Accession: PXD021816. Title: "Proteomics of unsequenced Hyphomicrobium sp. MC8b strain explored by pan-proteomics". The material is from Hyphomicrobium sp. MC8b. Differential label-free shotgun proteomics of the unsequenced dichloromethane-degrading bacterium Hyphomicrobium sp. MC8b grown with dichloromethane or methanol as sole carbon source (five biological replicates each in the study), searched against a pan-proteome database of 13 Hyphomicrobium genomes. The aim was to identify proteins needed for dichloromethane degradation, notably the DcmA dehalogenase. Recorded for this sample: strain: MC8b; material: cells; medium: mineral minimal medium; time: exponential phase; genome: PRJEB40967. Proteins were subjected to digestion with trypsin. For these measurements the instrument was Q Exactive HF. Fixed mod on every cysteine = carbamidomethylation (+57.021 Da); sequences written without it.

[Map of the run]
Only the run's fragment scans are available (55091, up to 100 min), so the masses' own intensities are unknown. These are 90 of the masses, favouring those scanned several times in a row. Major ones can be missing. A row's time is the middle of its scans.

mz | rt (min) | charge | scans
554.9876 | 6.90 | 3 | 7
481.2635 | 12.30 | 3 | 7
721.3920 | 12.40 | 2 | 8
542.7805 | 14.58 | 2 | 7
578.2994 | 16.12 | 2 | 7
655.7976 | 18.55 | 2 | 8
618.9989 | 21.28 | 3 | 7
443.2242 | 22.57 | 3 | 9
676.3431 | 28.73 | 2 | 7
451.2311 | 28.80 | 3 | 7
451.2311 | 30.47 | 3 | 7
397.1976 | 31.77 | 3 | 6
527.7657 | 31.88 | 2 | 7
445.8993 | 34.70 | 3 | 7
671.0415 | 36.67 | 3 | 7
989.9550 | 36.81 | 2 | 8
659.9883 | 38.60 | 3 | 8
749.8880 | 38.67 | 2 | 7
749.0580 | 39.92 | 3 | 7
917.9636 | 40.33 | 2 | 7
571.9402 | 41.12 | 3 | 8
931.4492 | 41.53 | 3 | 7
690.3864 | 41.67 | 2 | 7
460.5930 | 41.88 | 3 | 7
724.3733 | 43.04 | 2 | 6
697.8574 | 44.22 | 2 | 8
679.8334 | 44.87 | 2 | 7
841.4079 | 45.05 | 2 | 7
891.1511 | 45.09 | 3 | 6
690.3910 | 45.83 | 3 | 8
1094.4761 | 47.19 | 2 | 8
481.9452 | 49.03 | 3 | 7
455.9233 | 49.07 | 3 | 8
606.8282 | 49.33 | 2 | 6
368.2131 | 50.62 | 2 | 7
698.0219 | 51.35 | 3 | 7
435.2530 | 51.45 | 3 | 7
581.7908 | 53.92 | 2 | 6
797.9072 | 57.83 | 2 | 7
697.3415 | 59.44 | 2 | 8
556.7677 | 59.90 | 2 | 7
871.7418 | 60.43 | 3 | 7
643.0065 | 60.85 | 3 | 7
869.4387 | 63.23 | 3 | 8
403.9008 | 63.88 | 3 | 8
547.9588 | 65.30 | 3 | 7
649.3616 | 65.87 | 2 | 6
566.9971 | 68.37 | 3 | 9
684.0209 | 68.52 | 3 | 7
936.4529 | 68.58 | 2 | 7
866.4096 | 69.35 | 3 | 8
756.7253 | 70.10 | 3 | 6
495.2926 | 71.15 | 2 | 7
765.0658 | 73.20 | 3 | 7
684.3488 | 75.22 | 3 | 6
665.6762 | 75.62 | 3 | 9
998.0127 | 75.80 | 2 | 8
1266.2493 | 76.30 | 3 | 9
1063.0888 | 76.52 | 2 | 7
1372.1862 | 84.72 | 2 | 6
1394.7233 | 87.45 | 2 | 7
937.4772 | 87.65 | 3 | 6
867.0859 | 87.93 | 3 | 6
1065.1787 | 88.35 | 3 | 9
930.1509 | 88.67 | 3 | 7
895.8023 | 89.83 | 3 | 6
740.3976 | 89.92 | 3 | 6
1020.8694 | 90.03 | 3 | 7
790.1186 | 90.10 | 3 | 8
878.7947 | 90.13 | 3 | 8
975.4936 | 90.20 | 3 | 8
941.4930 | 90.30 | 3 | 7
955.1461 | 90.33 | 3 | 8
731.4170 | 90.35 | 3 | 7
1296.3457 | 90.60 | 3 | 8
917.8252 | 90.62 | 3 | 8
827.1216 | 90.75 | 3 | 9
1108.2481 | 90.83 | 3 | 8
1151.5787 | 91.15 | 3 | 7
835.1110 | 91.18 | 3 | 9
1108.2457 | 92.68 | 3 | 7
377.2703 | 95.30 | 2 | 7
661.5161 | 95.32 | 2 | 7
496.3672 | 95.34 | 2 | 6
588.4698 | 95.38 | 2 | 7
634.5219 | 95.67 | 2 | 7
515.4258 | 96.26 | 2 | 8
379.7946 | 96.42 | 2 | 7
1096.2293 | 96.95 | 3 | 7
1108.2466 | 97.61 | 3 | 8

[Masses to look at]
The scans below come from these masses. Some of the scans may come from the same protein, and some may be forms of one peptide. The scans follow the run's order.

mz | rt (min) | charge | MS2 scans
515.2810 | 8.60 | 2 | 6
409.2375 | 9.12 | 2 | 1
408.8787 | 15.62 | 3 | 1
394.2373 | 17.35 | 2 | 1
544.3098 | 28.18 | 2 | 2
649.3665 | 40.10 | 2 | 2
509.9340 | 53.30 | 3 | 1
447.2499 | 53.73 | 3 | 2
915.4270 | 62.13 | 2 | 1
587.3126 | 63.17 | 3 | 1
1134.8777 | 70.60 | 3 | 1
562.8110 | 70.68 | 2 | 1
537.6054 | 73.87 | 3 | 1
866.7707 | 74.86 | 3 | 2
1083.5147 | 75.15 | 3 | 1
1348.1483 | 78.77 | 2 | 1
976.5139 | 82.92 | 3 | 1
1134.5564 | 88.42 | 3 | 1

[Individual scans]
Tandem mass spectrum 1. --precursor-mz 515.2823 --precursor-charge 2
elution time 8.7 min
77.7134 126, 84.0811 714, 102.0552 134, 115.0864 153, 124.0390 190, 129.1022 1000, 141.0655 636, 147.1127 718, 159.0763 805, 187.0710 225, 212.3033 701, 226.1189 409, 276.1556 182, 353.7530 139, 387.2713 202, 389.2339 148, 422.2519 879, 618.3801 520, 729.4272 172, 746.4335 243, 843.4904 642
Peak labels:
m/z 84.0811: immonium K-17
m/z 102.0552: immonium E
m/z 129.1022: y1-18
m/z 147.1127: y1
m/z 159.0763: a2
m/z 187.0710: b2
m/z 226.1189: internal PQ
m/z 276.1556: y2
m/z 389.2339: y3
m/z 422.2519: y7^2
m/z 618.3801: y5
m/z 746.4335: y6
m/z 843.4904: y7
Rank 1: GEPQTKLEK (0.99)

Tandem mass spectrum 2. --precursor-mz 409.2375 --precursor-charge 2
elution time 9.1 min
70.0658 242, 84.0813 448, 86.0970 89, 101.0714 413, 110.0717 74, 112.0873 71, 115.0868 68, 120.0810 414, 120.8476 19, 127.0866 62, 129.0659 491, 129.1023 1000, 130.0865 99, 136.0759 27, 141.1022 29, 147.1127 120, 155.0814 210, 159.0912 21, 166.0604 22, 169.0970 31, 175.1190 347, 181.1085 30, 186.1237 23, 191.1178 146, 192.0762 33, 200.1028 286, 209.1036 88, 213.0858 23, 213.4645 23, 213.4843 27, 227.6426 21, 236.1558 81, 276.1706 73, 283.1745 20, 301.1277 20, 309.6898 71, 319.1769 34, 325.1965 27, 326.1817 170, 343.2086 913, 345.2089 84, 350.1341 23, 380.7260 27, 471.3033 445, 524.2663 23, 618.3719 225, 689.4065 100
Peak labels:
m/z 70.0658: immonium P
m/z 84.0813: immonium K-17
m/z 101.0714: a2
m/z 112.0873: immonium R-17
m/z 120.0810: immonium F
m/z 129.0659: b2
m/z 141.1022: internal PA-28
m/z 169.0970: internal PA
m/z 175.1190: y1
m/z 200.1028: b3
m/z 227.6426: y4-17^2
m/z 236.1558: y4^2
m/z 276.1706: internal FK
m/z 309.6898: y5^2
m/z 325.1965: y3-18
m/z 326.1817: y3-17
m/z 343.2086: y3
m/z 345.2089: y6^2
m/z 380.7260: y7^2
m/z 471.3033: y4
m/z 618.3719: y5
m/z 689.4065: y6
Rank 1: GAAFKPAR (0.99)

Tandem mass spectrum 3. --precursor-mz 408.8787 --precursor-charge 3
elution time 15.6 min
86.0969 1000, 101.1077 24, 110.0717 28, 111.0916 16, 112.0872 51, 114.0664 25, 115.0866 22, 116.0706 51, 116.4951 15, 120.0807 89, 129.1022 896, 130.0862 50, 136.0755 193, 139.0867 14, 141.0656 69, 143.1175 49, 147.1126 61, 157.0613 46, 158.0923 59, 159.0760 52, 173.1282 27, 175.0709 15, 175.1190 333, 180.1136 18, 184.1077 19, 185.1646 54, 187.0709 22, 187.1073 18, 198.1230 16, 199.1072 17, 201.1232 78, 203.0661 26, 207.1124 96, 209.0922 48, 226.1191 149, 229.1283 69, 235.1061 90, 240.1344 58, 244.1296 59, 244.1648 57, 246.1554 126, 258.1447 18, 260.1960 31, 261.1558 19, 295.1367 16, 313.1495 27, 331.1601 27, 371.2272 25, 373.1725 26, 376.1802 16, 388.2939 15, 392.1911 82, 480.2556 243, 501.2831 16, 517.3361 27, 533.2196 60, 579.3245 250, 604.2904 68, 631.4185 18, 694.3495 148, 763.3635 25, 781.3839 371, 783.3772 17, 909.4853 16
Peak labels:
m/z 86.0969: immonium L/I
m/z 101.1077: immonium K
m/z 112.0872: immonium R-17
m/z 136.0755: immonium Y
m/z 158.0923: y1-17
m/z 173.1282: a2
m/z 175.0709: internal SD-28
m/z 175.1190: y1
m/z 201.1232: b2
m/z 203.0661: internal SD
m/z 207.1124: internal AY-28
m/z 229.1283: y2-17
m/z 235.1061: internal AY
m/z 244.1296: internal DK
m/z 246.1554: y2
m/z 313.1495: internal SDK-18
m/z 331.1601: internal SDK
m/z 373.1725: internal SDVA
m/z 392.1911: y3-17
m/z 480.2556: y4
m/z 579.3245: y5
m/z 694.3495: y6
m/z 781.3839: y7
m/z 909.4853: y8
Rank 1: ISDKSDVAYAR (0.99)

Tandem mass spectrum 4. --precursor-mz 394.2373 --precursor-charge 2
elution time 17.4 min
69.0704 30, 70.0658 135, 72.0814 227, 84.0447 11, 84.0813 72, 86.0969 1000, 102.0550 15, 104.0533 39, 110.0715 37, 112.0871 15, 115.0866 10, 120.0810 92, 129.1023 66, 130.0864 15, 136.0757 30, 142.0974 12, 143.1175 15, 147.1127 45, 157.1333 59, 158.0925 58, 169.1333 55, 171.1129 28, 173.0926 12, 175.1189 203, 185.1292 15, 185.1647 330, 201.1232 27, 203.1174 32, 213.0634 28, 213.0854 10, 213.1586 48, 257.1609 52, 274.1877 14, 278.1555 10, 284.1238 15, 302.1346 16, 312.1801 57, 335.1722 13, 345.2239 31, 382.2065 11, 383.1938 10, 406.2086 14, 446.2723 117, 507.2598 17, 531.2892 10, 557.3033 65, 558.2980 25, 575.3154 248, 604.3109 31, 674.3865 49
Peak labels:
m/z 72.0814: immonium V
m/z 84.0447: immonium E-18
m/z 86.0969: immonium L/I
m/z 102.0550: immonium E
m/z 112.0871: immonium R-17
m/z 143.1175: internal AV-28
m/z 158.0925: y1-17
m/z 171.1129: internal AV
m/z 173.0926: internal TA
m/z 175.1189: y1
m/z 185.1647: a2
m/z 213.1586: b2
m/z 257.1609: y2-17
m/z 274.1877: y2
m/z 284.1238: internal ETA-18
m/z 302.1346: internal ETA
m/z 345.2239: y3
m/z 446.2723: y4
m/z 557.3033: y5-18
m/z 575.3154: y5
m/z 674.3865: y6
Rank 1: IVETAVR (0.99)

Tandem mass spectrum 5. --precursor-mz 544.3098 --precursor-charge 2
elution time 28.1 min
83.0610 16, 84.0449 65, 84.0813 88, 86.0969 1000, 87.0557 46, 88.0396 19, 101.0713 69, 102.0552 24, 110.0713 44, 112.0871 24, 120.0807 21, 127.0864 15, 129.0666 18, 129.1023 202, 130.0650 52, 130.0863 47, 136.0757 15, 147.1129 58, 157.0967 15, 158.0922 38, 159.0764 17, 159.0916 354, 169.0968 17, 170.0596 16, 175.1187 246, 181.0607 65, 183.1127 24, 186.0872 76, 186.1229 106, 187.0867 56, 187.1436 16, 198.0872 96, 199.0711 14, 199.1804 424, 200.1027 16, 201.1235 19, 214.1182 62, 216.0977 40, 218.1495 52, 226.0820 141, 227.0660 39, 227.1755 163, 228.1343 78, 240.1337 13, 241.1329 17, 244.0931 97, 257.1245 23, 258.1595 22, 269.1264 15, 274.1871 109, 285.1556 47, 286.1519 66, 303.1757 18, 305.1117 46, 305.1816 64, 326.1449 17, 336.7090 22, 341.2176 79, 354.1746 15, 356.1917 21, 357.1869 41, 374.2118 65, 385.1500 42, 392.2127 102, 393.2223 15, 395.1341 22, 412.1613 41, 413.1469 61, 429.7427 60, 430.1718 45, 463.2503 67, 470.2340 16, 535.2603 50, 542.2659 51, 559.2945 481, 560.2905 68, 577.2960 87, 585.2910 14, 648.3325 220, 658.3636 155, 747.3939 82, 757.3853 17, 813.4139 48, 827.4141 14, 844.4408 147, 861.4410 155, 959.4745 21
Peak labels:
m/z 84.0813: immonium K-17
m/z 86.0969: immonium L/I
m/z 87.0557: immonium N
m/z 129.1023: y1-18
m/z 130.0863: y1-17
m/z 147.1129: y1
m/z 158.0922: internal AN-28
m/z 159.0764: internal AS
m/z 186.0872: internal AN
m/z 186.1229: internal NV-28
m/z 199.1804: a2
m/z 201.1235: y2-17
m/z 214.1182: internal NV
m/z 218.1495: y2
m/z 227.1755: b2
m/z 228.1343: internal LN
m/z 257.1245: internal ANA
m/z 285.1556: internal NVA
m/z 305.1816: y3
m/z 341.2176: b3
m/z 356.1917: internal VANA
m/z 392.2127: y4
m/z 463.2503: y5
m/z 577.2960: y6
m/z 648.3325: y7
m/z 747.3939: y8
m/z 861.4410: y9
Rank 1: ILNVANASSAK (0.99)

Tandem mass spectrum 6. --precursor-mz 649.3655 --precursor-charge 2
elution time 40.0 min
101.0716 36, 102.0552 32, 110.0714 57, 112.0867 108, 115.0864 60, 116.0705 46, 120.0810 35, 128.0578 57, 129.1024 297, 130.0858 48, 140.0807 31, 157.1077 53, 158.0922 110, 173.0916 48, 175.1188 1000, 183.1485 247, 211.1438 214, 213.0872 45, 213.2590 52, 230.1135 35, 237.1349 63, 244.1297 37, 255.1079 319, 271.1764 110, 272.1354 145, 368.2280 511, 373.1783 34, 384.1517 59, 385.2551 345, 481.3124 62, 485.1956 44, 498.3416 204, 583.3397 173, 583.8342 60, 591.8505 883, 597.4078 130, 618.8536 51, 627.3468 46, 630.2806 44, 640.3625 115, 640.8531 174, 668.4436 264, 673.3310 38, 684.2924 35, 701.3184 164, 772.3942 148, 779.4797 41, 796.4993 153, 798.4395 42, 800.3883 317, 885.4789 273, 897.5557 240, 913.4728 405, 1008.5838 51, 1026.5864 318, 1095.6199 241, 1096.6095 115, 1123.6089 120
Peak labels:
m/z 101.0716: immonium Q
m/z 102.0552: immonium E
m/z 112.0867: immonium R-17
m/z 157.1077: y1-18
m/z 158.0922: y1-17
m/z 175.1188: y1
m/z 183.1485: internal LP-28
m/z 211.1438: internal LP
m/z 230.1135: internal TQ
m/z 255.1079: b2-17
m/z 271.1764: y2-17
m/z 272.1354: b2
m/z 368.2280: y3-17
m/z 373.1783: a3
m/z 384.1517: b3-17
m/z 385.2551: y3
m/z 481.3124: y4-17
m/z 485.1956: b4-17
m/z 498.3416: y4
m/z 583.3397: y10-17^2
m/z 591.8505: y10^2
m/z 597.4078: y5
m/z 630.2806: b5
m/z 640.3625: precursor-18^2
m/z 640.8531: precursor-17^2
m/z 668.4436: y6
m/z 684.2924: b6-17
m/z 701.3184: b6
m/z 772.3942: a7
m/z 779.4797: y7-17
m/z 796.4993: y7
m/z 800.3883: b7
m/z 885.4789: a8
m/z 897.5557: y8
m/z 913.4728: b8
m/z 1008.5838: y9-18
m/z 1026.5864: y9
m/z 1095.6199: a10
m/z 1123.6089: b10
Rank 1: DRETQAVLPLR (0.99)

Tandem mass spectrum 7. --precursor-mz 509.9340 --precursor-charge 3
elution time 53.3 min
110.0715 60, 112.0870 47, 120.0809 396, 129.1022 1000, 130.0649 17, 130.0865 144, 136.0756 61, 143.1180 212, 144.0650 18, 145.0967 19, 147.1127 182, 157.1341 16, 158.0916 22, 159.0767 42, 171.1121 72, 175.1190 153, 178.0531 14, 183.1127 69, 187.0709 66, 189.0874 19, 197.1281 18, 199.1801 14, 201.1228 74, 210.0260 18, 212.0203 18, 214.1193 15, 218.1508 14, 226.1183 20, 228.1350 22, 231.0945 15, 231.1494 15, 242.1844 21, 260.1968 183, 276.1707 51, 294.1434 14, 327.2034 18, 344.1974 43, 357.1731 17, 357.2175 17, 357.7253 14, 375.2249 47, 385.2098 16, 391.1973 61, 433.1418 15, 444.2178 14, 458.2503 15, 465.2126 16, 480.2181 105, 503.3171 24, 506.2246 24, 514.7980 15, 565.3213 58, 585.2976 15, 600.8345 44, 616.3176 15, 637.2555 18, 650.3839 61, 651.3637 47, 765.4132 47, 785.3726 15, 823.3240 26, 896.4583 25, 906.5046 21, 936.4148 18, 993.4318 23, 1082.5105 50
Peak labels:
m/z 120.0809: immonium F
m/z 129.1022: y1-18
m/z 130.0865: y1-17
m/z 147.1127: y1
m/z 158.0916: b3-18^2
m/z 228.1350: internal GLG
m/z 242.1844: y2-18
m/z 260.1968: y2
m/z 276.1707: b2
m/z 357.2175: y3-18
m/z 375.2249: y3
m/z 391.1973: internal DFK
m/z 433.1418: internal GEMD
m/z 503.3171: y4
m/z 506.2246: internal DFKD
m/z 650.3839: y5
m/z 765.4132: y6
m/z 896.4583: y7
m/z 1082.5105: y9
Rank 1: FKGLGEMDFKDLK (0.99)

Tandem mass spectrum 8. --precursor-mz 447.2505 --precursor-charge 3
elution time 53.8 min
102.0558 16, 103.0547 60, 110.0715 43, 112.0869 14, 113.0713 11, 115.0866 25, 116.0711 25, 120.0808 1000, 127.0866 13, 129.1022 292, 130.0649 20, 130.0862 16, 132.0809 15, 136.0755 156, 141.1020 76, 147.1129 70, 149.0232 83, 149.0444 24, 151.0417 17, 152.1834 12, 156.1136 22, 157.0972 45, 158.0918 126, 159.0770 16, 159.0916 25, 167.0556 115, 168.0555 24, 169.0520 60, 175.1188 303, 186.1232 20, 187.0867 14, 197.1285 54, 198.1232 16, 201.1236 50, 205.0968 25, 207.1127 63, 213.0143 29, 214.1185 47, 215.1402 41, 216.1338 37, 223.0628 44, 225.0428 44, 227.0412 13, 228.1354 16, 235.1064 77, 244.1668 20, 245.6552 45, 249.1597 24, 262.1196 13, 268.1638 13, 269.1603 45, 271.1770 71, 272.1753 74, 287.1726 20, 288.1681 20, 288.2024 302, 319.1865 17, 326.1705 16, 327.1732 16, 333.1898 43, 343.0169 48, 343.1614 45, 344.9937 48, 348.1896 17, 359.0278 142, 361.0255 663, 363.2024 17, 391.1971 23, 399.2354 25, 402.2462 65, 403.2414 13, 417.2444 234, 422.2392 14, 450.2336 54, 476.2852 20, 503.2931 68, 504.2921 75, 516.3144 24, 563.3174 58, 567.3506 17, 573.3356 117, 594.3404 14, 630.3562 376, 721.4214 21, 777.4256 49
Peak labels:
m/z 102.0558: immonium E
m/z 112.0869: immonium R-17
m/z 120.0808: immonium F
m/z 129.1022: internal GV-28
m/z 136.0755: immonium Y
m/z 157.0972: internal GV
m/z 158.0918: y1-17
m/z 175.1188: y1
m/z 198.1232: b2-18
m/z 205.0968: internal FG
m/z 207.1127: internal AY-28
m/z 214.1185: internal GGV
m/z 216.1338: b2
m/z 235.1064: internal AY
m/z 262.1196: internal FGG
m/z 269.1603: b3-18
m/z 271.1770: y2-17
m/z 287.1726: b3
m/z 288.2024: y2
m/z 343.1614: internal GGVE
m/z 348.1896: internal AYL
m/z 363.2024: internal KAY
m/z 399.2354: y3-18
m/z 417.2444: y3
m/z 422.2392: a4
m/z 450.2336: b4
m/z 476.2852: internal KAYL
m/z 516.3144: y4
m/z 563.3174: b5
m/z 573.3356: y5
m/z 630.3562: y6
m/z 777.4256: y7
Rank 1: SKAYLFGGVEIR (0.99)

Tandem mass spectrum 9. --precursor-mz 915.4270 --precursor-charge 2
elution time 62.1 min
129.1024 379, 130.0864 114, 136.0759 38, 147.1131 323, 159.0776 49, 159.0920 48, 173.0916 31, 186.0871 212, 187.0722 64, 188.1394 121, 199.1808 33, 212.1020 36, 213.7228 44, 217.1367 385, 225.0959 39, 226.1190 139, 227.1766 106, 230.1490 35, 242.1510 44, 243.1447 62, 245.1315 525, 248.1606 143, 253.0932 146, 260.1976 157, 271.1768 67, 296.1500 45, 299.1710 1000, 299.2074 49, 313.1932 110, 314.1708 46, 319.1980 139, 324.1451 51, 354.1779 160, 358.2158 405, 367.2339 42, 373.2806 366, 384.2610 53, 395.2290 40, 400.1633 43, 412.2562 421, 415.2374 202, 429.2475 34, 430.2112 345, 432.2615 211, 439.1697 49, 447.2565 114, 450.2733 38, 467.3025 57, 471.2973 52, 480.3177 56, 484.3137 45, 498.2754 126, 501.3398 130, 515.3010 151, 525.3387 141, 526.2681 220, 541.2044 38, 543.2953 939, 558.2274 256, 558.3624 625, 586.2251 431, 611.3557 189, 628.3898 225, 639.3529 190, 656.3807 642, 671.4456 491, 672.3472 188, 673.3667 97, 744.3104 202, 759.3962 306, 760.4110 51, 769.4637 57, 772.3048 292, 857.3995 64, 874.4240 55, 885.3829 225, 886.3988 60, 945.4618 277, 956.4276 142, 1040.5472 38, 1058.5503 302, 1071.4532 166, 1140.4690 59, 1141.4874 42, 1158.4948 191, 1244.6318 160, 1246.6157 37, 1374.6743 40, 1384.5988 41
Peak labels:
m/z 129.1024: y1-18
m/z 130.0864: y1-17
m/z 147.1131: y1
m/z 159.0776: a2
m/z 159.0920: immonium W
m/z 187.0722: b2
m/z 230.1490: y2-18
m/z 248.1606: y2
m/z 319.1980: y3
m/z 354.1779: internal PQQ
m/z 400.1633: internal FDH
m/z 429.2475: y4-18
m/z 439.1697: internal DHW
m/z 447.2565: y4
m/z 558.2274: a5
m/z 586.2251: b5
m/z 744.3104: a6
m/z 759.3962: y7
m/z 772.3048: b6
m/z 857.3995: y8-17
m/z 874.4240: y8
m/z 885.3829: b7
m/z 945.4618: y9
m/z 956.4276: b8
m/z 1040.5472: y10-18
m/z 1058.5503: y10
m/z 1071.4532: b9
m/z 1140.4690: b10-18
m/z 1158.4948: b10
m/z 1244.6318: y11
Rank 1: DAFDHWLADSPQQATK (0.99)

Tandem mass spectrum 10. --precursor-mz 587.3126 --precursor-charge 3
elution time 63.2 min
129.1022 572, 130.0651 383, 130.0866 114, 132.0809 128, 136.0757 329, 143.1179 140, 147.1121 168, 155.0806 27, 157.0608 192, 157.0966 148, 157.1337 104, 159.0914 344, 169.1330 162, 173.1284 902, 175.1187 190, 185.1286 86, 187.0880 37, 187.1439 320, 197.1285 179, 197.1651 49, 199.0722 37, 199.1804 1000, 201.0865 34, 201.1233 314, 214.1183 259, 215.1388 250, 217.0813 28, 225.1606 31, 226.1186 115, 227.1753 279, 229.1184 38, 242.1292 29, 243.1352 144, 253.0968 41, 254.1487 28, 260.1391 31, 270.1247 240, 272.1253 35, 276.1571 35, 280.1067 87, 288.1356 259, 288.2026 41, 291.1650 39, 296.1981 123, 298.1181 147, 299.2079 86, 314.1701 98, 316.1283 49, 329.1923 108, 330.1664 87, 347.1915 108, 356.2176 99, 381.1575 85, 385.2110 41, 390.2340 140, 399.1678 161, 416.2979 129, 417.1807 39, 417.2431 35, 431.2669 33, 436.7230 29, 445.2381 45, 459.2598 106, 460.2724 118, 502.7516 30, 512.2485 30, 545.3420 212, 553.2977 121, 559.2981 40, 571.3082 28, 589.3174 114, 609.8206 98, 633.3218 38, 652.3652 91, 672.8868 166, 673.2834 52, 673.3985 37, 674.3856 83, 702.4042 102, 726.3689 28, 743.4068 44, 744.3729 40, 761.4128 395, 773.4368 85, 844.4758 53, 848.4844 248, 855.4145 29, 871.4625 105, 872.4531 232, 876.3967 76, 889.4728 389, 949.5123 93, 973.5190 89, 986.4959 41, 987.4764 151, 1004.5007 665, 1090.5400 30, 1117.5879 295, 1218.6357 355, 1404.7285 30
Peak labels:
m/z 129.1022: y1-18
m/z 130.0866: y1-17
m/z 147.1121: y1
m/z 159.0914: immonium W
m/z 199.1804: a2
m/z 227.1753: b2
m/z 330.1664: internal TID
m/z 356.2176: b3
m/z 416.2979: y3
m/z 436.7230: y7-17^2
m/z 445.2381: y7^2
m/z 502.7516: y8^2
m/z 545.3420: y4
m/z 559.2981: y9^2
m/z 609.8206: y10^2
m/z 674.3856: y5
m/z 743.4068: y6-18
m/z 761.4128: y6
m/z 871.4625: b7
m/z 872.4531: y7-17
m/z 889.4728: y7
m/z 986.4959: y8-18
m/z 987.4764: y8-17
m/z 1004.5007: y8
m/z 1117.5879: y9
m/z 1218.6357: y10
m/z 1404.7285: y11
Rank 1: LLEWTIDQSEERLK (0.99)
Likely interfering peptide: GVGLPVVYVGSK, charge 2, m/z 587.85; its peaks: b2 157.0966, b3 214.1183, y3 291.1650, y4 390.2340, y5 553.2977, y6 652.3652, y8 848.4844

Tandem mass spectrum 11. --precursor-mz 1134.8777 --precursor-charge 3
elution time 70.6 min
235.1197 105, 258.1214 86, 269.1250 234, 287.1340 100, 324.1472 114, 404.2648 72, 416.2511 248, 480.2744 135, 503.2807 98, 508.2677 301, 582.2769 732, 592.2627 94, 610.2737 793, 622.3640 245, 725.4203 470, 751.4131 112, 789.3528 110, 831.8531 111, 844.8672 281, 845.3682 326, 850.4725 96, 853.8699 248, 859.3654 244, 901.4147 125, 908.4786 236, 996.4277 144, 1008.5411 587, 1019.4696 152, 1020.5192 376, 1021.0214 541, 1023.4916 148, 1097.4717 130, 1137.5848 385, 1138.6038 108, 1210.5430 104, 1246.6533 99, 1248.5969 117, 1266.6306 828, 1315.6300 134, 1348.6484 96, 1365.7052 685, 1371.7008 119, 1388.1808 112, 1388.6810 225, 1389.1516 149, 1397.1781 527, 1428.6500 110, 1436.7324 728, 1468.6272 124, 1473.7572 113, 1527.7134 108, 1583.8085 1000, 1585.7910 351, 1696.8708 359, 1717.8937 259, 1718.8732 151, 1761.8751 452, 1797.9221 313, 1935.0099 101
Peak labels:
m/z 235.1197: internal HP
m/z 269.1250: b3-18
m/z 287.1340: b3
m/z 324.1472: internal WH
m/z 404.2648: y3
m/z 582.2769: a5
m/z 592.2627: b5-18
m/z 610.2737: b5
m/z 622.3640: y5
m/z 751.4131: y6
m/z 844.8672: b17-18^2
m/z 845.3682: b17-17^2
m/z 850.4725: y7
m/z 853.8699: b17^2
m/z 901.4147: b18-18^2
m/z 1008.5411: y9
m/z 1019.4696: b20^2
m/z 1137.5848: y10
m/z 1248.5969: y11-18
m/z 1266.6306: y11
m/z 1348.6484: y26^2
m/z 1365.7052: y12
m/z 1388.1808: y27-18^2
m/z 1388.6810: y27-17^2
m/z 1397.1781: y27^2
m/z 1436.7324: y13
m/z 1468.6272: b15
m/z 1583.8085: y14
m/z 1696.8708: y15
m/z 1797.9221: y16
m/z 1935.0099: y17
Rank 1: GTQWHPGAGVGM(ox)GTDHTIFAVEEGTVEFATKR (0.98)

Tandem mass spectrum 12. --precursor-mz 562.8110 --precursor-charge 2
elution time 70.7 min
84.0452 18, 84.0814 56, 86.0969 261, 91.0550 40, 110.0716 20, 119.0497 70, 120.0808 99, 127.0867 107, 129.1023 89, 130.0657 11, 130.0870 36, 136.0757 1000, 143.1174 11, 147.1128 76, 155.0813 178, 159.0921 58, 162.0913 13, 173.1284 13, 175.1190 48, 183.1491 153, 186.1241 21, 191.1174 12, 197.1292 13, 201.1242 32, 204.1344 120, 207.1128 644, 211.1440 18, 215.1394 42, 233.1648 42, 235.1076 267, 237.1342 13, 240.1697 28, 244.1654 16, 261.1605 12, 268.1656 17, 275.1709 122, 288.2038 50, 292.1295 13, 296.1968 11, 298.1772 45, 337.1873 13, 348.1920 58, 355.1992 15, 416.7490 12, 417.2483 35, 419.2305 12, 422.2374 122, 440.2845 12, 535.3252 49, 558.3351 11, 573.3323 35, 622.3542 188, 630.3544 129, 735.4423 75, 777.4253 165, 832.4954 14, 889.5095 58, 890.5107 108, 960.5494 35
Compared with scan 8, this peptide measures about 215.12 Da lighter. Recurring here: that scan's y1, y2, y3, y5, y6 and y7. Moved by the same mass: scan 8's b4 to 235.1076 (b2 here), b5 to 348.1920 (b3 here).
Peak labels:
m/z 84.0452: immonium E-18
m/z 86.0969: immonium L/I
m/z 120.0808: immonium F
m/z 136.0757: immonium Y
m/z 175.1190: y1
m/z 207.1128: a2
m/z 233.1648: internal LF-28
m/z 235.1076: b2
m/z 261.1605: internal LF
m/z 288.2038: y2
m/z 348.1920: b3
m/z 417.2483: y3
m/z 573.3323: y5
m/z 630.3544: y6
m/z 777.4253: y7
m/z 890.5107: y8
Rank 1: AYLFGGVEIR (0.99)

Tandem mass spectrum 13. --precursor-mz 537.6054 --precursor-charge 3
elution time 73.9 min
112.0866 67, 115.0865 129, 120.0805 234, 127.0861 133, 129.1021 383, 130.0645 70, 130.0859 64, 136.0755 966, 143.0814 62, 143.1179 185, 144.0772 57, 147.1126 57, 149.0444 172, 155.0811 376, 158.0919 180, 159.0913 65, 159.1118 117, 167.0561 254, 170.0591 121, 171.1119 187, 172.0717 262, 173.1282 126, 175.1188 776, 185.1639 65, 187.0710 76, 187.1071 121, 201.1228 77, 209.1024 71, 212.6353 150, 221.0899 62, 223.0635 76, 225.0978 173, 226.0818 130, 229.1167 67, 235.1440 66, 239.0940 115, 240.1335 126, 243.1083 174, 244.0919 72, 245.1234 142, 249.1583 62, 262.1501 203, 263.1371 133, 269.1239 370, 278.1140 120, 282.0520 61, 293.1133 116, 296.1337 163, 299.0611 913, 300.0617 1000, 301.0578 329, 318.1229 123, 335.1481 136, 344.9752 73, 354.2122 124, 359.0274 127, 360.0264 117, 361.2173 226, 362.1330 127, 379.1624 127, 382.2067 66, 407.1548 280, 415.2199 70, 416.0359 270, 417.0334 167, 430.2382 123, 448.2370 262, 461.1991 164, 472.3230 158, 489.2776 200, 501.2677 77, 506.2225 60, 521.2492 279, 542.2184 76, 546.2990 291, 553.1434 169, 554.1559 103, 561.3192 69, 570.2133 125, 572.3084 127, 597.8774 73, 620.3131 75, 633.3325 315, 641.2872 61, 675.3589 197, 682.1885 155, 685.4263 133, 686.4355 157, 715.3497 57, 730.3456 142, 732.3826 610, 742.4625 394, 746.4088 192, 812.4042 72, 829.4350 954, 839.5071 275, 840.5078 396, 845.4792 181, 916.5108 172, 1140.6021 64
Peak labels:
m/z 112.0866: immonium R-17
m/z 136.0755: immonium Y
m/z 158.0919: y1-17
m/z 175.1188: y1
m/z 221.0899: b2
m/z 226.0818: internal GGE-18
m/z 244.0919: internal GGE
m/z 269.1239: internal PGN
m/z 278.1140: b3
m/z 318.1229: y2-17
m/z 335.1481: y2
m/z 379.1624: a4
m/z 382.2067: internal IPGN
m/z 407.1548: b4
m/z 415.2199: y7^2
m/z 448.2370: y3
m/z 561.3192: y4
m/z 570.2133: b5
m/z 675.3589: y5
m/z 715.3497: y6-17
m/z 732.3826: y6
m/z 812.4042: y7-17
m/z 829.4350: y7
Rank 1: YGGEYVIPGNILCR (0.99)

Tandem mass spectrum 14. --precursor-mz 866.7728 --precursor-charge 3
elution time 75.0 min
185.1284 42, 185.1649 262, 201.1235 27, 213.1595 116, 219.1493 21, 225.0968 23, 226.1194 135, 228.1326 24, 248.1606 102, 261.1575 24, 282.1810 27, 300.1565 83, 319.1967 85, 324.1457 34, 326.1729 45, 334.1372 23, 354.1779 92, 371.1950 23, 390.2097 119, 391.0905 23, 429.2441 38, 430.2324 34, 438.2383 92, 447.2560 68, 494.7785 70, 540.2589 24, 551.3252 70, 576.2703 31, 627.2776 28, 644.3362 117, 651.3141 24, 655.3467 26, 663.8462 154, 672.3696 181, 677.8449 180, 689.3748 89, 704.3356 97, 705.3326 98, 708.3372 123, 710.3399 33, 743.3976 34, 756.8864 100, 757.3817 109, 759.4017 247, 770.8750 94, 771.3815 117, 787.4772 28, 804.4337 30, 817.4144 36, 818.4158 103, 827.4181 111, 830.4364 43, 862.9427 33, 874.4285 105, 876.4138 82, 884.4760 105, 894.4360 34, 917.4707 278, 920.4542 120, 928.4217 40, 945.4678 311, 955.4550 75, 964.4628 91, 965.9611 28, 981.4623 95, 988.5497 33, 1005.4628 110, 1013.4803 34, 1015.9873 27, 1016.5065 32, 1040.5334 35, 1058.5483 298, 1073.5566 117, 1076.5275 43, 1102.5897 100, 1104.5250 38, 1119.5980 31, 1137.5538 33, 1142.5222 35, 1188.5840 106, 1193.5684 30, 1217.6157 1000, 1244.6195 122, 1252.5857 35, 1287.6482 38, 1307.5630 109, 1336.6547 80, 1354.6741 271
Against scan 9, this peptide measures about 768.46 Da heavier. The peaks in common include scan 9's y2, y3, y4, y7, y8, y9, y10 and y11. Moved by the same mass: scan 9's b5 to 1354.6741 (b12 here).
Peak labels:
m/z 185.1284: internal LA
m/z 185.1649: a2
m/z 213.1595: b2
m/z 226.1194: internal PQ
m/z 248.1606: y2
m/z 300.1565: internal LAD
m/z 319.1967: y3
m/z 324.1457: internal HW
m/z 334.1372: internal DAF
m/z 354.1779: internal PQQ
m/z 371.1950: y7-18^2
m/z 429.2441: y4-18
m/z 430.2324: y4-17
m/z 447.2560: y4
m/z 655.3467: y6-17
m/z 672.3696: y6
m/z 677.8449: b12^2
m/z 759.4017: y7
m/z 770.8750: b13^2
m/z 771.3815: b13^2 13C
m/z 818.4158: b14-18^2
m/z 827.4181: b14^2
m/z 862.9427: b15^2
m/z 874.4285: y8
m/z 884.4760: b8
m/z 920.4542: b16^2
m/z 945.4678: y9
m/z 955.4550: b17-17^2
m/z 1040.5334: y10-18
m/z 1058.5483: y10
m/z 1076.5275: b19^2
m/z 1102.5897: b10
m/z 1193.5684: y21^2
m/z 1217.6157: b11
m/z 1244.6195: y11
m/z 1336.6547: b12-18
m/z 1354.6741: b12
Rank 1: IVETAVRDAFDHWLADSPQQATK (0.99)

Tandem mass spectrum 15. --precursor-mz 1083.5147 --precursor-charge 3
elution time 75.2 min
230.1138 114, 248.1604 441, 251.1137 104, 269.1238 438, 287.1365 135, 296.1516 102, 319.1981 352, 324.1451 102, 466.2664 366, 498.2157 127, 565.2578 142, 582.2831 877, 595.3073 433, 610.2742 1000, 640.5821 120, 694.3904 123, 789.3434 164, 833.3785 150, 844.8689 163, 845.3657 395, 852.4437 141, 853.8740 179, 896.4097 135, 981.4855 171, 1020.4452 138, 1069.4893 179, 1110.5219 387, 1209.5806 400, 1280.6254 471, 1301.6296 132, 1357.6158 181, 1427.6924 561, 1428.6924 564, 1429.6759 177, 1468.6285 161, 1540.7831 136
Peak labels:
m/z 230.1138: internal TQ
m/z 248.1604: y2
m/z 251.1137: internal HP(ox)
m/z 269.1238: b3-18
m/z 287.1365: b3
m/z 296.1516: internal WH-28
m/z 319.1981: y3
m/z 324.1451: internal WH
m/z 466.2664: y4
m/z 595.3073: y5
m/z 610.2742: b5
m/z 833.3785: b8-18
m/z 844.8689: b17-18^2
m/z 845.3657: b17-17^2
m/z 852.4437: y8
m/z 853.8740: b17^2
m/z 981.4855: y9
m/z 1110.5219: y10
m/z 1209.5806: y11
m/z 1280.6254: y12
m/z 1427.6924: y13
m/z 1428.6924: y13 13C
m/z 1468.6285: b15
m/z 1540.7831: y14
Rank 1: GTQWHP(ox)GAGVGMGTDHTIFAVEEGTVEFATK isolated at M+2 (0.65); else GTQWHPGAGVGM(ox)GTDHTIFAVEEGTVEFATK isolated at M+2 (0.35)
The doubt is over which residue is modified.

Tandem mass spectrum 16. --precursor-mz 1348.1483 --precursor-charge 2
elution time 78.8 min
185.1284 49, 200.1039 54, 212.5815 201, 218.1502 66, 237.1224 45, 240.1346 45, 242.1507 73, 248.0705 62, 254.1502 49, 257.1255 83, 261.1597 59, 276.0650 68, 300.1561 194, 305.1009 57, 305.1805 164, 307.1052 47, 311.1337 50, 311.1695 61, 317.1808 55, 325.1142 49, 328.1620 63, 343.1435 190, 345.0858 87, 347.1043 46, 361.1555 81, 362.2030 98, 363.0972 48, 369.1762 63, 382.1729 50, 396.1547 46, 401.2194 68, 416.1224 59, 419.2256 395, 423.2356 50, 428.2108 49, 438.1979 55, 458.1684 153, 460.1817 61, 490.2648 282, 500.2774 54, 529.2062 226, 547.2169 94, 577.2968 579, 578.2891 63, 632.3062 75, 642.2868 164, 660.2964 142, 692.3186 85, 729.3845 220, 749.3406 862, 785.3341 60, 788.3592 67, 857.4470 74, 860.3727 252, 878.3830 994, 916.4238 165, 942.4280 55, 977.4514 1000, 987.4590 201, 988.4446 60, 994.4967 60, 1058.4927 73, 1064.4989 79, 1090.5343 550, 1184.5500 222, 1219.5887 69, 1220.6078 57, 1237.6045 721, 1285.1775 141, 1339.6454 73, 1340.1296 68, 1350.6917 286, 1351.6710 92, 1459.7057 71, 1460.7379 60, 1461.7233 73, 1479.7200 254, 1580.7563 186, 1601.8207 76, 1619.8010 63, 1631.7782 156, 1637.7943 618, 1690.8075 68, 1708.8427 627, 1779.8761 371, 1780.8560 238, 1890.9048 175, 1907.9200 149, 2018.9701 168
Peak labels:
m/z 185.1284: b2
m/z 200.1039: internal QA
m/z 218.1502: y2
m/z 242.1507: internal IQ
m/z 248.0705: internal CS
m/z 257.1255: internal QQ
m/z 261.1597: internal IF
m/z 276.0650: internal DC
m/z 300.1561: b3
m/z 305.1805: y3
m/z 328.1620: internal QQA
m/z 343.1435: internal CSI-18
m/z 345.0858: internal DCS-18
m/z 347.1043: internal ADC
m/z 361.1555: internal CSI
m/z 362.2030: y4
m/z 363.0972: internal DCS
m/z 401.2194: y5-18
m/z 419.2256: y5
m/z 460.1817: b4
m/z 490.2648: y6
m/z 529.2062: b5-18
m/z 547.2169: b5
m/z 577.2968: y7
m/z 632.3062: a6
m/z 642.2868: b6-18
m/z 660.2964: b6
m/z 692.3186: y8
m/z 749.3406: y9
m/z 788.3592: b7
m/z 860.3727: y10-18
m/z 878.3830: y10
m/z 916.4238: b8
m/z 977.4514: y11
m/z 987.4590: b9
m/z 1058.4927: b10
m/z 1090.5343: y12
m/z 1219.5887: y13-18
m/z 1237.6045: y13
m/z 1339.6454: precursor-17^2
m/z 1350.6917: y14
m/z 1461.7233: y15-18
m/z 1479.7200: y15
m/z 1580.7563: y16
m/z 1619.8010: y17-18
m/z 1637.7943: y17
m/z 1690.8075: y18-18
m/z 1708.8427: y18
m/z 1779.8761: y19
m/z 1890.9048: y20-17
m/z 1907.9200: y20
m/z 2018.9701: y21-17
Rank 1: LADCSIQQAAGTEIFIVEGDSAGGSAK (0.99)

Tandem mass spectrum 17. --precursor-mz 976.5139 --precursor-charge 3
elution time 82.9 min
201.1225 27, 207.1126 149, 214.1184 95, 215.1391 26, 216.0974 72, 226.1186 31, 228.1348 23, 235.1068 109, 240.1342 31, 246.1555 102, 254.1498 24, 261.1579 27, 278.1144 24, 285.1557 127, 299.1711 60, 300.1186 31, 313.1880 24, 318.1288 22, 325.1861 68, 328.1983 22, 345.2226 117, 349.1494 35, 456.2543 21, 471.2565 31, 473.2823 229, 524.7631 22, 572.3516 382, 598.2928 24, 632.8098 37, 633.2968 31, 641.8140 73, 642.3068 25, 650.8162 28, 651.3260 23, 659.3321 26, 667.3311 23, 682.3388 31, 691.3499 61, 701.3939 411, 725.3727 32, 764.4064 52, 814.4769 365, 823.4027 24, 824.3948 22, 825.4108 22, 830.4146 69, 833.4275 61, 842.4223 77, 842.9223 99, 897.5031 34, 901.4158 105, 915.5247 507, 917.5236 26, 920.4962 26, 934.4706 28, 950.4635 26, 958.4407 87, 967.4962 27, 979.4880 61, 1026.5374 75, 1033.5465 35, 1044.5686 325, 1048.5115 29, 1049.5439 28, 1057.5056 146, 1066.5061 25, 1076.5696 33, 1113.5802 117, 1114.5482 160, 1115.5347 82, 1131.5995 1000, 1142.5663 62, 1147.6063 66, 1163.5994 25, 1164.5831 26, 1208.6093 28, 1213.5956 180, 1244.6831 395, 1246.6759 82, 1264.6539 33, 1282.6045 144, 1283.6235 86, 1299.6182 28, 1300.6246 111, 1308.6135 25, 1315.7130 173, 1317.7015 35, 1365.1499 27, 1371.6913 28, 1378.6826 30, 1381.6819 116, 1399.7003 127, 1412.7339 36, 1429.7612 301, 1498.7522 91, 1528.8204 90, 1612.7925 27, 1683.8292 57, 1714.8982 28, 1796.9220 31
Peak labels:
m/z 201.1225: internal LS
m/z 207.1126: a2
m/z 214.1184: internal VN
m/z 215.1391: internal TL
m/z 216.0974: internal NT
m/z 228.1348: internal VQ
m/z 235.1068: b2
m/z 246.1555: y2
m/z 278.1144: internal YN
m/z 285.1557: internal VNA
m/z 299.1711: internal NAL
m/z 300.1186: internal SET-18
m/z 313.1880: internal VVN
m/z 318.1288: internal SET
m/z 328.1983: y3-17
m/z 345.2226: y3
m/z 349.1494: b3
m/z 456.2543: y4-17
m/z 473.2823: y4
m/z 572.3516: y5
m/z 598.2928: b13-18^2
m/z 641.8140: b14-18^2
m/z 642.3068: b14-17^2
m/z 650.8162: b14^2
m/z 691.3499: b15-18^2
m/z 701.3939: y6
m/z 814.4769: y7
m/z 833.4275: b18-18^2
m/z 842.4223: b18^2
m/z 842.9223: b18^2 13C
m/z 897.5031: y8-18
m/z 901.4158: b9
m/z 915.5247: y8
m/z 958.4407: b10
m/z 1044.5686: y9
m/z 1048.5115: b22-18^2
m/z 1057.5056: b11
m/z 1113.5802: y10-18
m/z 1131.5995: y10
m/z 1213.5956: b13
m/z 1244.6831: y11
m/z 1282.6045: b14-18
m/z 1300.6246: b14
m/z 1315.7130: y12
m/z 1371.6913: a15
m/z 1381.6819: b15-18
m/z 1399.7003: b15
m/z 1412.7339: y13-17
m/z 1429.7612: y13
m/z 1498.7522: b16
m/z 1528.8204: y14
m/z 1612.7925: b17
m/z 1683.8292: b18
m/z 1796.9220: b19
Rank 1: AYNTSGGLHGVGVSVVNALSETLEVQVAR (0.99)

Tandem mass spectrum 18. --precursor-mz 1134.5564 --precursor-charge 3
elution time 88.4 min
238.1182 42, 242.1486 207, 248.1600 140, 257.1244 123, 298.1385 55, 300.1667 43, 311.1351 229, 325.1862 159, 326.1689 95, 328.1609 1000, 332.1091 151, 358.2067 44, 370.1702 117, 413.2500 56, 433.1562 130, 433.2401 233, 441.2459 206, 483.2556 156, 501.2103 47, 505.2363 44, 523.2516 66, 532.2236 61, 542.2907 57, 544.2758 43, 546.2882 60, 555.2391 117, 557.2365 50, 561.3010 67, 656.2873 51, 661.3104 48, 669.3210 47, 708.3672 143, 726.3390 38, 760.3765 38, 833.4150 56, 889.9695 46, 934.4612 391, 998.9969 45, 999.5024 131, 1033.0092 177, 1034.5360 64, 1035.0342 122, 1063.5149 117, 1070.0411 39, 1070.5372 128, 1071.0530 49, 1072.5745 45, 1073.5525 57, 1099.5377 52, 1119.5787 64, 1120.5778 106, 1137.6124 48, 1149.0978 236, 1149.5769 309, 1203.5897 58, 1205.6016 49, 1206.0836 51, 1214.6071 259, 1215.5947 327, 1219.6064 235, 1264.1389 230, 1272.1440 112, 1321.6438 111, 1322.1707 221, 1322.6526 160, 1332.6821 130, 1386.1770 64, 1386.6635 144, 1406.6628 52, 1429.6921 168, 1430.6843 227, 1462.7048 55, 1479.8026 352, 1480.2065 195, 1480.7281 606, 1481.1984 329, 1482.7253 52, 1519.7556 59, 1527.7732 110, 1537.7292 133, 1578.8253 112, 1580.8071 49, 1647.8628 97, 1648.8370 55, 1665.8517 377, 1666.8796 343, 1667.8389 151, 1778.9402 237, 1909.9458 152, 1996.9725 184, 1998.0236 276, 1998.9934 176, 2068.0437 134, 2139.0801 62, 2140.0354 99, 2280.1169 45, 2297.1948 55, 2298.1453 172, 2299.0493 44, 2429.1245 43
Peak labels:
m/z 242.1486: internal QI
m/z 248.1600: y2
m/z 257.1244: internal QQ
m/z 300.1667: a3
m/z 311.1351: b3-17
m/z 328.1609: b3
m/z 332.1091: internal SED
m/z 358.2067: y3-18
m/z 413.2500: a4
m/z 433.1562: internal TSED
m/z 433.2401: y4
m/z 441.2459: b4
m/z 523.2516: y9-18^2
m/z 542.2907: b5
m/z 544.2758: y5-17
m/z 561.3010: y5
m/z 708.3672: y6
m/z 889.9695: y15^2
m/z 934.4612: y8
m/z 998.9969: y17^2
m/z 999.5024: y17^2 13C
m/z 1034.5360: y18^2
m/z 1035.0342: y18^2 13C
m/z 1063.5149: y9
m/z 1070.0411: y19^2
m/z 1070.5372: y19^2 13C
m/z 1120.5778: y20^2
m/z 1149.0978: y21^2
m/z 1205.6016: y22-18^2
m/z 1206.0836: y22-17^2
m/z 1214.6071: y22^2
m/z 1219.6064: y10
m/z 1264.1389: y23^2
m/z 1321.6438: y24^2
m/z 1332.6821: y11
m/z 1386.1770: y25^2
m/z 1429.6921: y26^2
m/z 1462.7048: y12-17
m/z 1480.2065: y27^2
m/z 1527.7732: y28-18^2
m/z 1578.8253: y13
m/z 1647.8628: y14-18
m/z 1648.8370: y14-17
m/z 1665.8517: y14
m/z 1778.9402: y15
m/z 2068.0437: y18
m/z 2139.0801: y19
m/z 2280.1169: y21-17
m/z 2297.1948: y21
Rank 1: AQQITSEDVMGTAASMLSVFIREPEFQGQTK isolated at M+2 (0.99)

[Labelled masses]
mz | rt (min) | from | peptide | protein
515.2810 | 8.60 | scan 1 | GEPQTKLEK | parE
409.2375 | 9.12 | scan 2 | GAAFKPAR | a variant or close relative of parE
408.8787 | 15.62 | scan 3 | ISDKSDVAYAR | parE
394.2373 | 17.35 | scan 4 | IVETAVR | parE
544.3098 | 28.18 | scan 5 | ILNVANASSAK | parE
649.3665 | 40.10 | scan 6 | DRETQAVLPLR | a variant or close relative of parE
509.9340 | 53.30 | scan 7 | FKGLGEMDFKDLK | parE
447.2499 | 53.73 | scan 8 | SKAYLFGGVEIR | parE
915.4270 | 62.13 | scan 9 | DAFDHWLADSPQQATK | parE
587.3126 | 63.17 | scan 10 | LLEWTIDQSEERLK | parE
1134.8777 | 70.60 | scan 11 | GTQWHPGAGVGM(ox)GTDHTIFAVEEGTVEFATKR | rpmA
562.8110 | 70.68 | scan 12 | AYLFGGVEIR | parE
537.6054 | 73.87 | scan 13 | YGGEYVIPGNILCR | rpmA
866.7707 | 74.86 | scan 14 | IVETAVRDAFDHWLADSPQQATK | parE
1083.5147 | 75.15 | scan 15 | GTQWHP(ox)GAGVGMGTDHTIFAVEEGTVEFATK isolated at M+2 (site uncertain) | rpmA
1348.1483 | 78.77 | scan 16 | LADCSIQQAAGTEIFIVEGDSAGGSAK | parE
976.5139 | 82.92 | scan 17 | AYNTSGGLHGVGVSVVNALSETLEVQVAR | parE
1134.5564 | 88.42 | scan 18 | AQQITSEDVMGTAASMLSVFIREPEFQGQTK isolated at M+2 | a variant or close relative of parE

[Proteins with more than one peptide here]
- Scans 1, 2, 3, 4, 5, 6, 7, 8, 9, 10, 12, 14, 16, 17 and 18: 15 peptides of DNA topoisomerase 4 subunit B (parE, A0A1I7N0Q0, Hyphomicrobium facile) or of its close relatives.
- Scans 11, 13 and 15: 3 peptides of Large ribosomal subunit protein bL27 (rpmA, A0A1I7MTP5, Hyphomicrobium facile). These scans cover residues 26-39 and 42-73 of its 90 residues.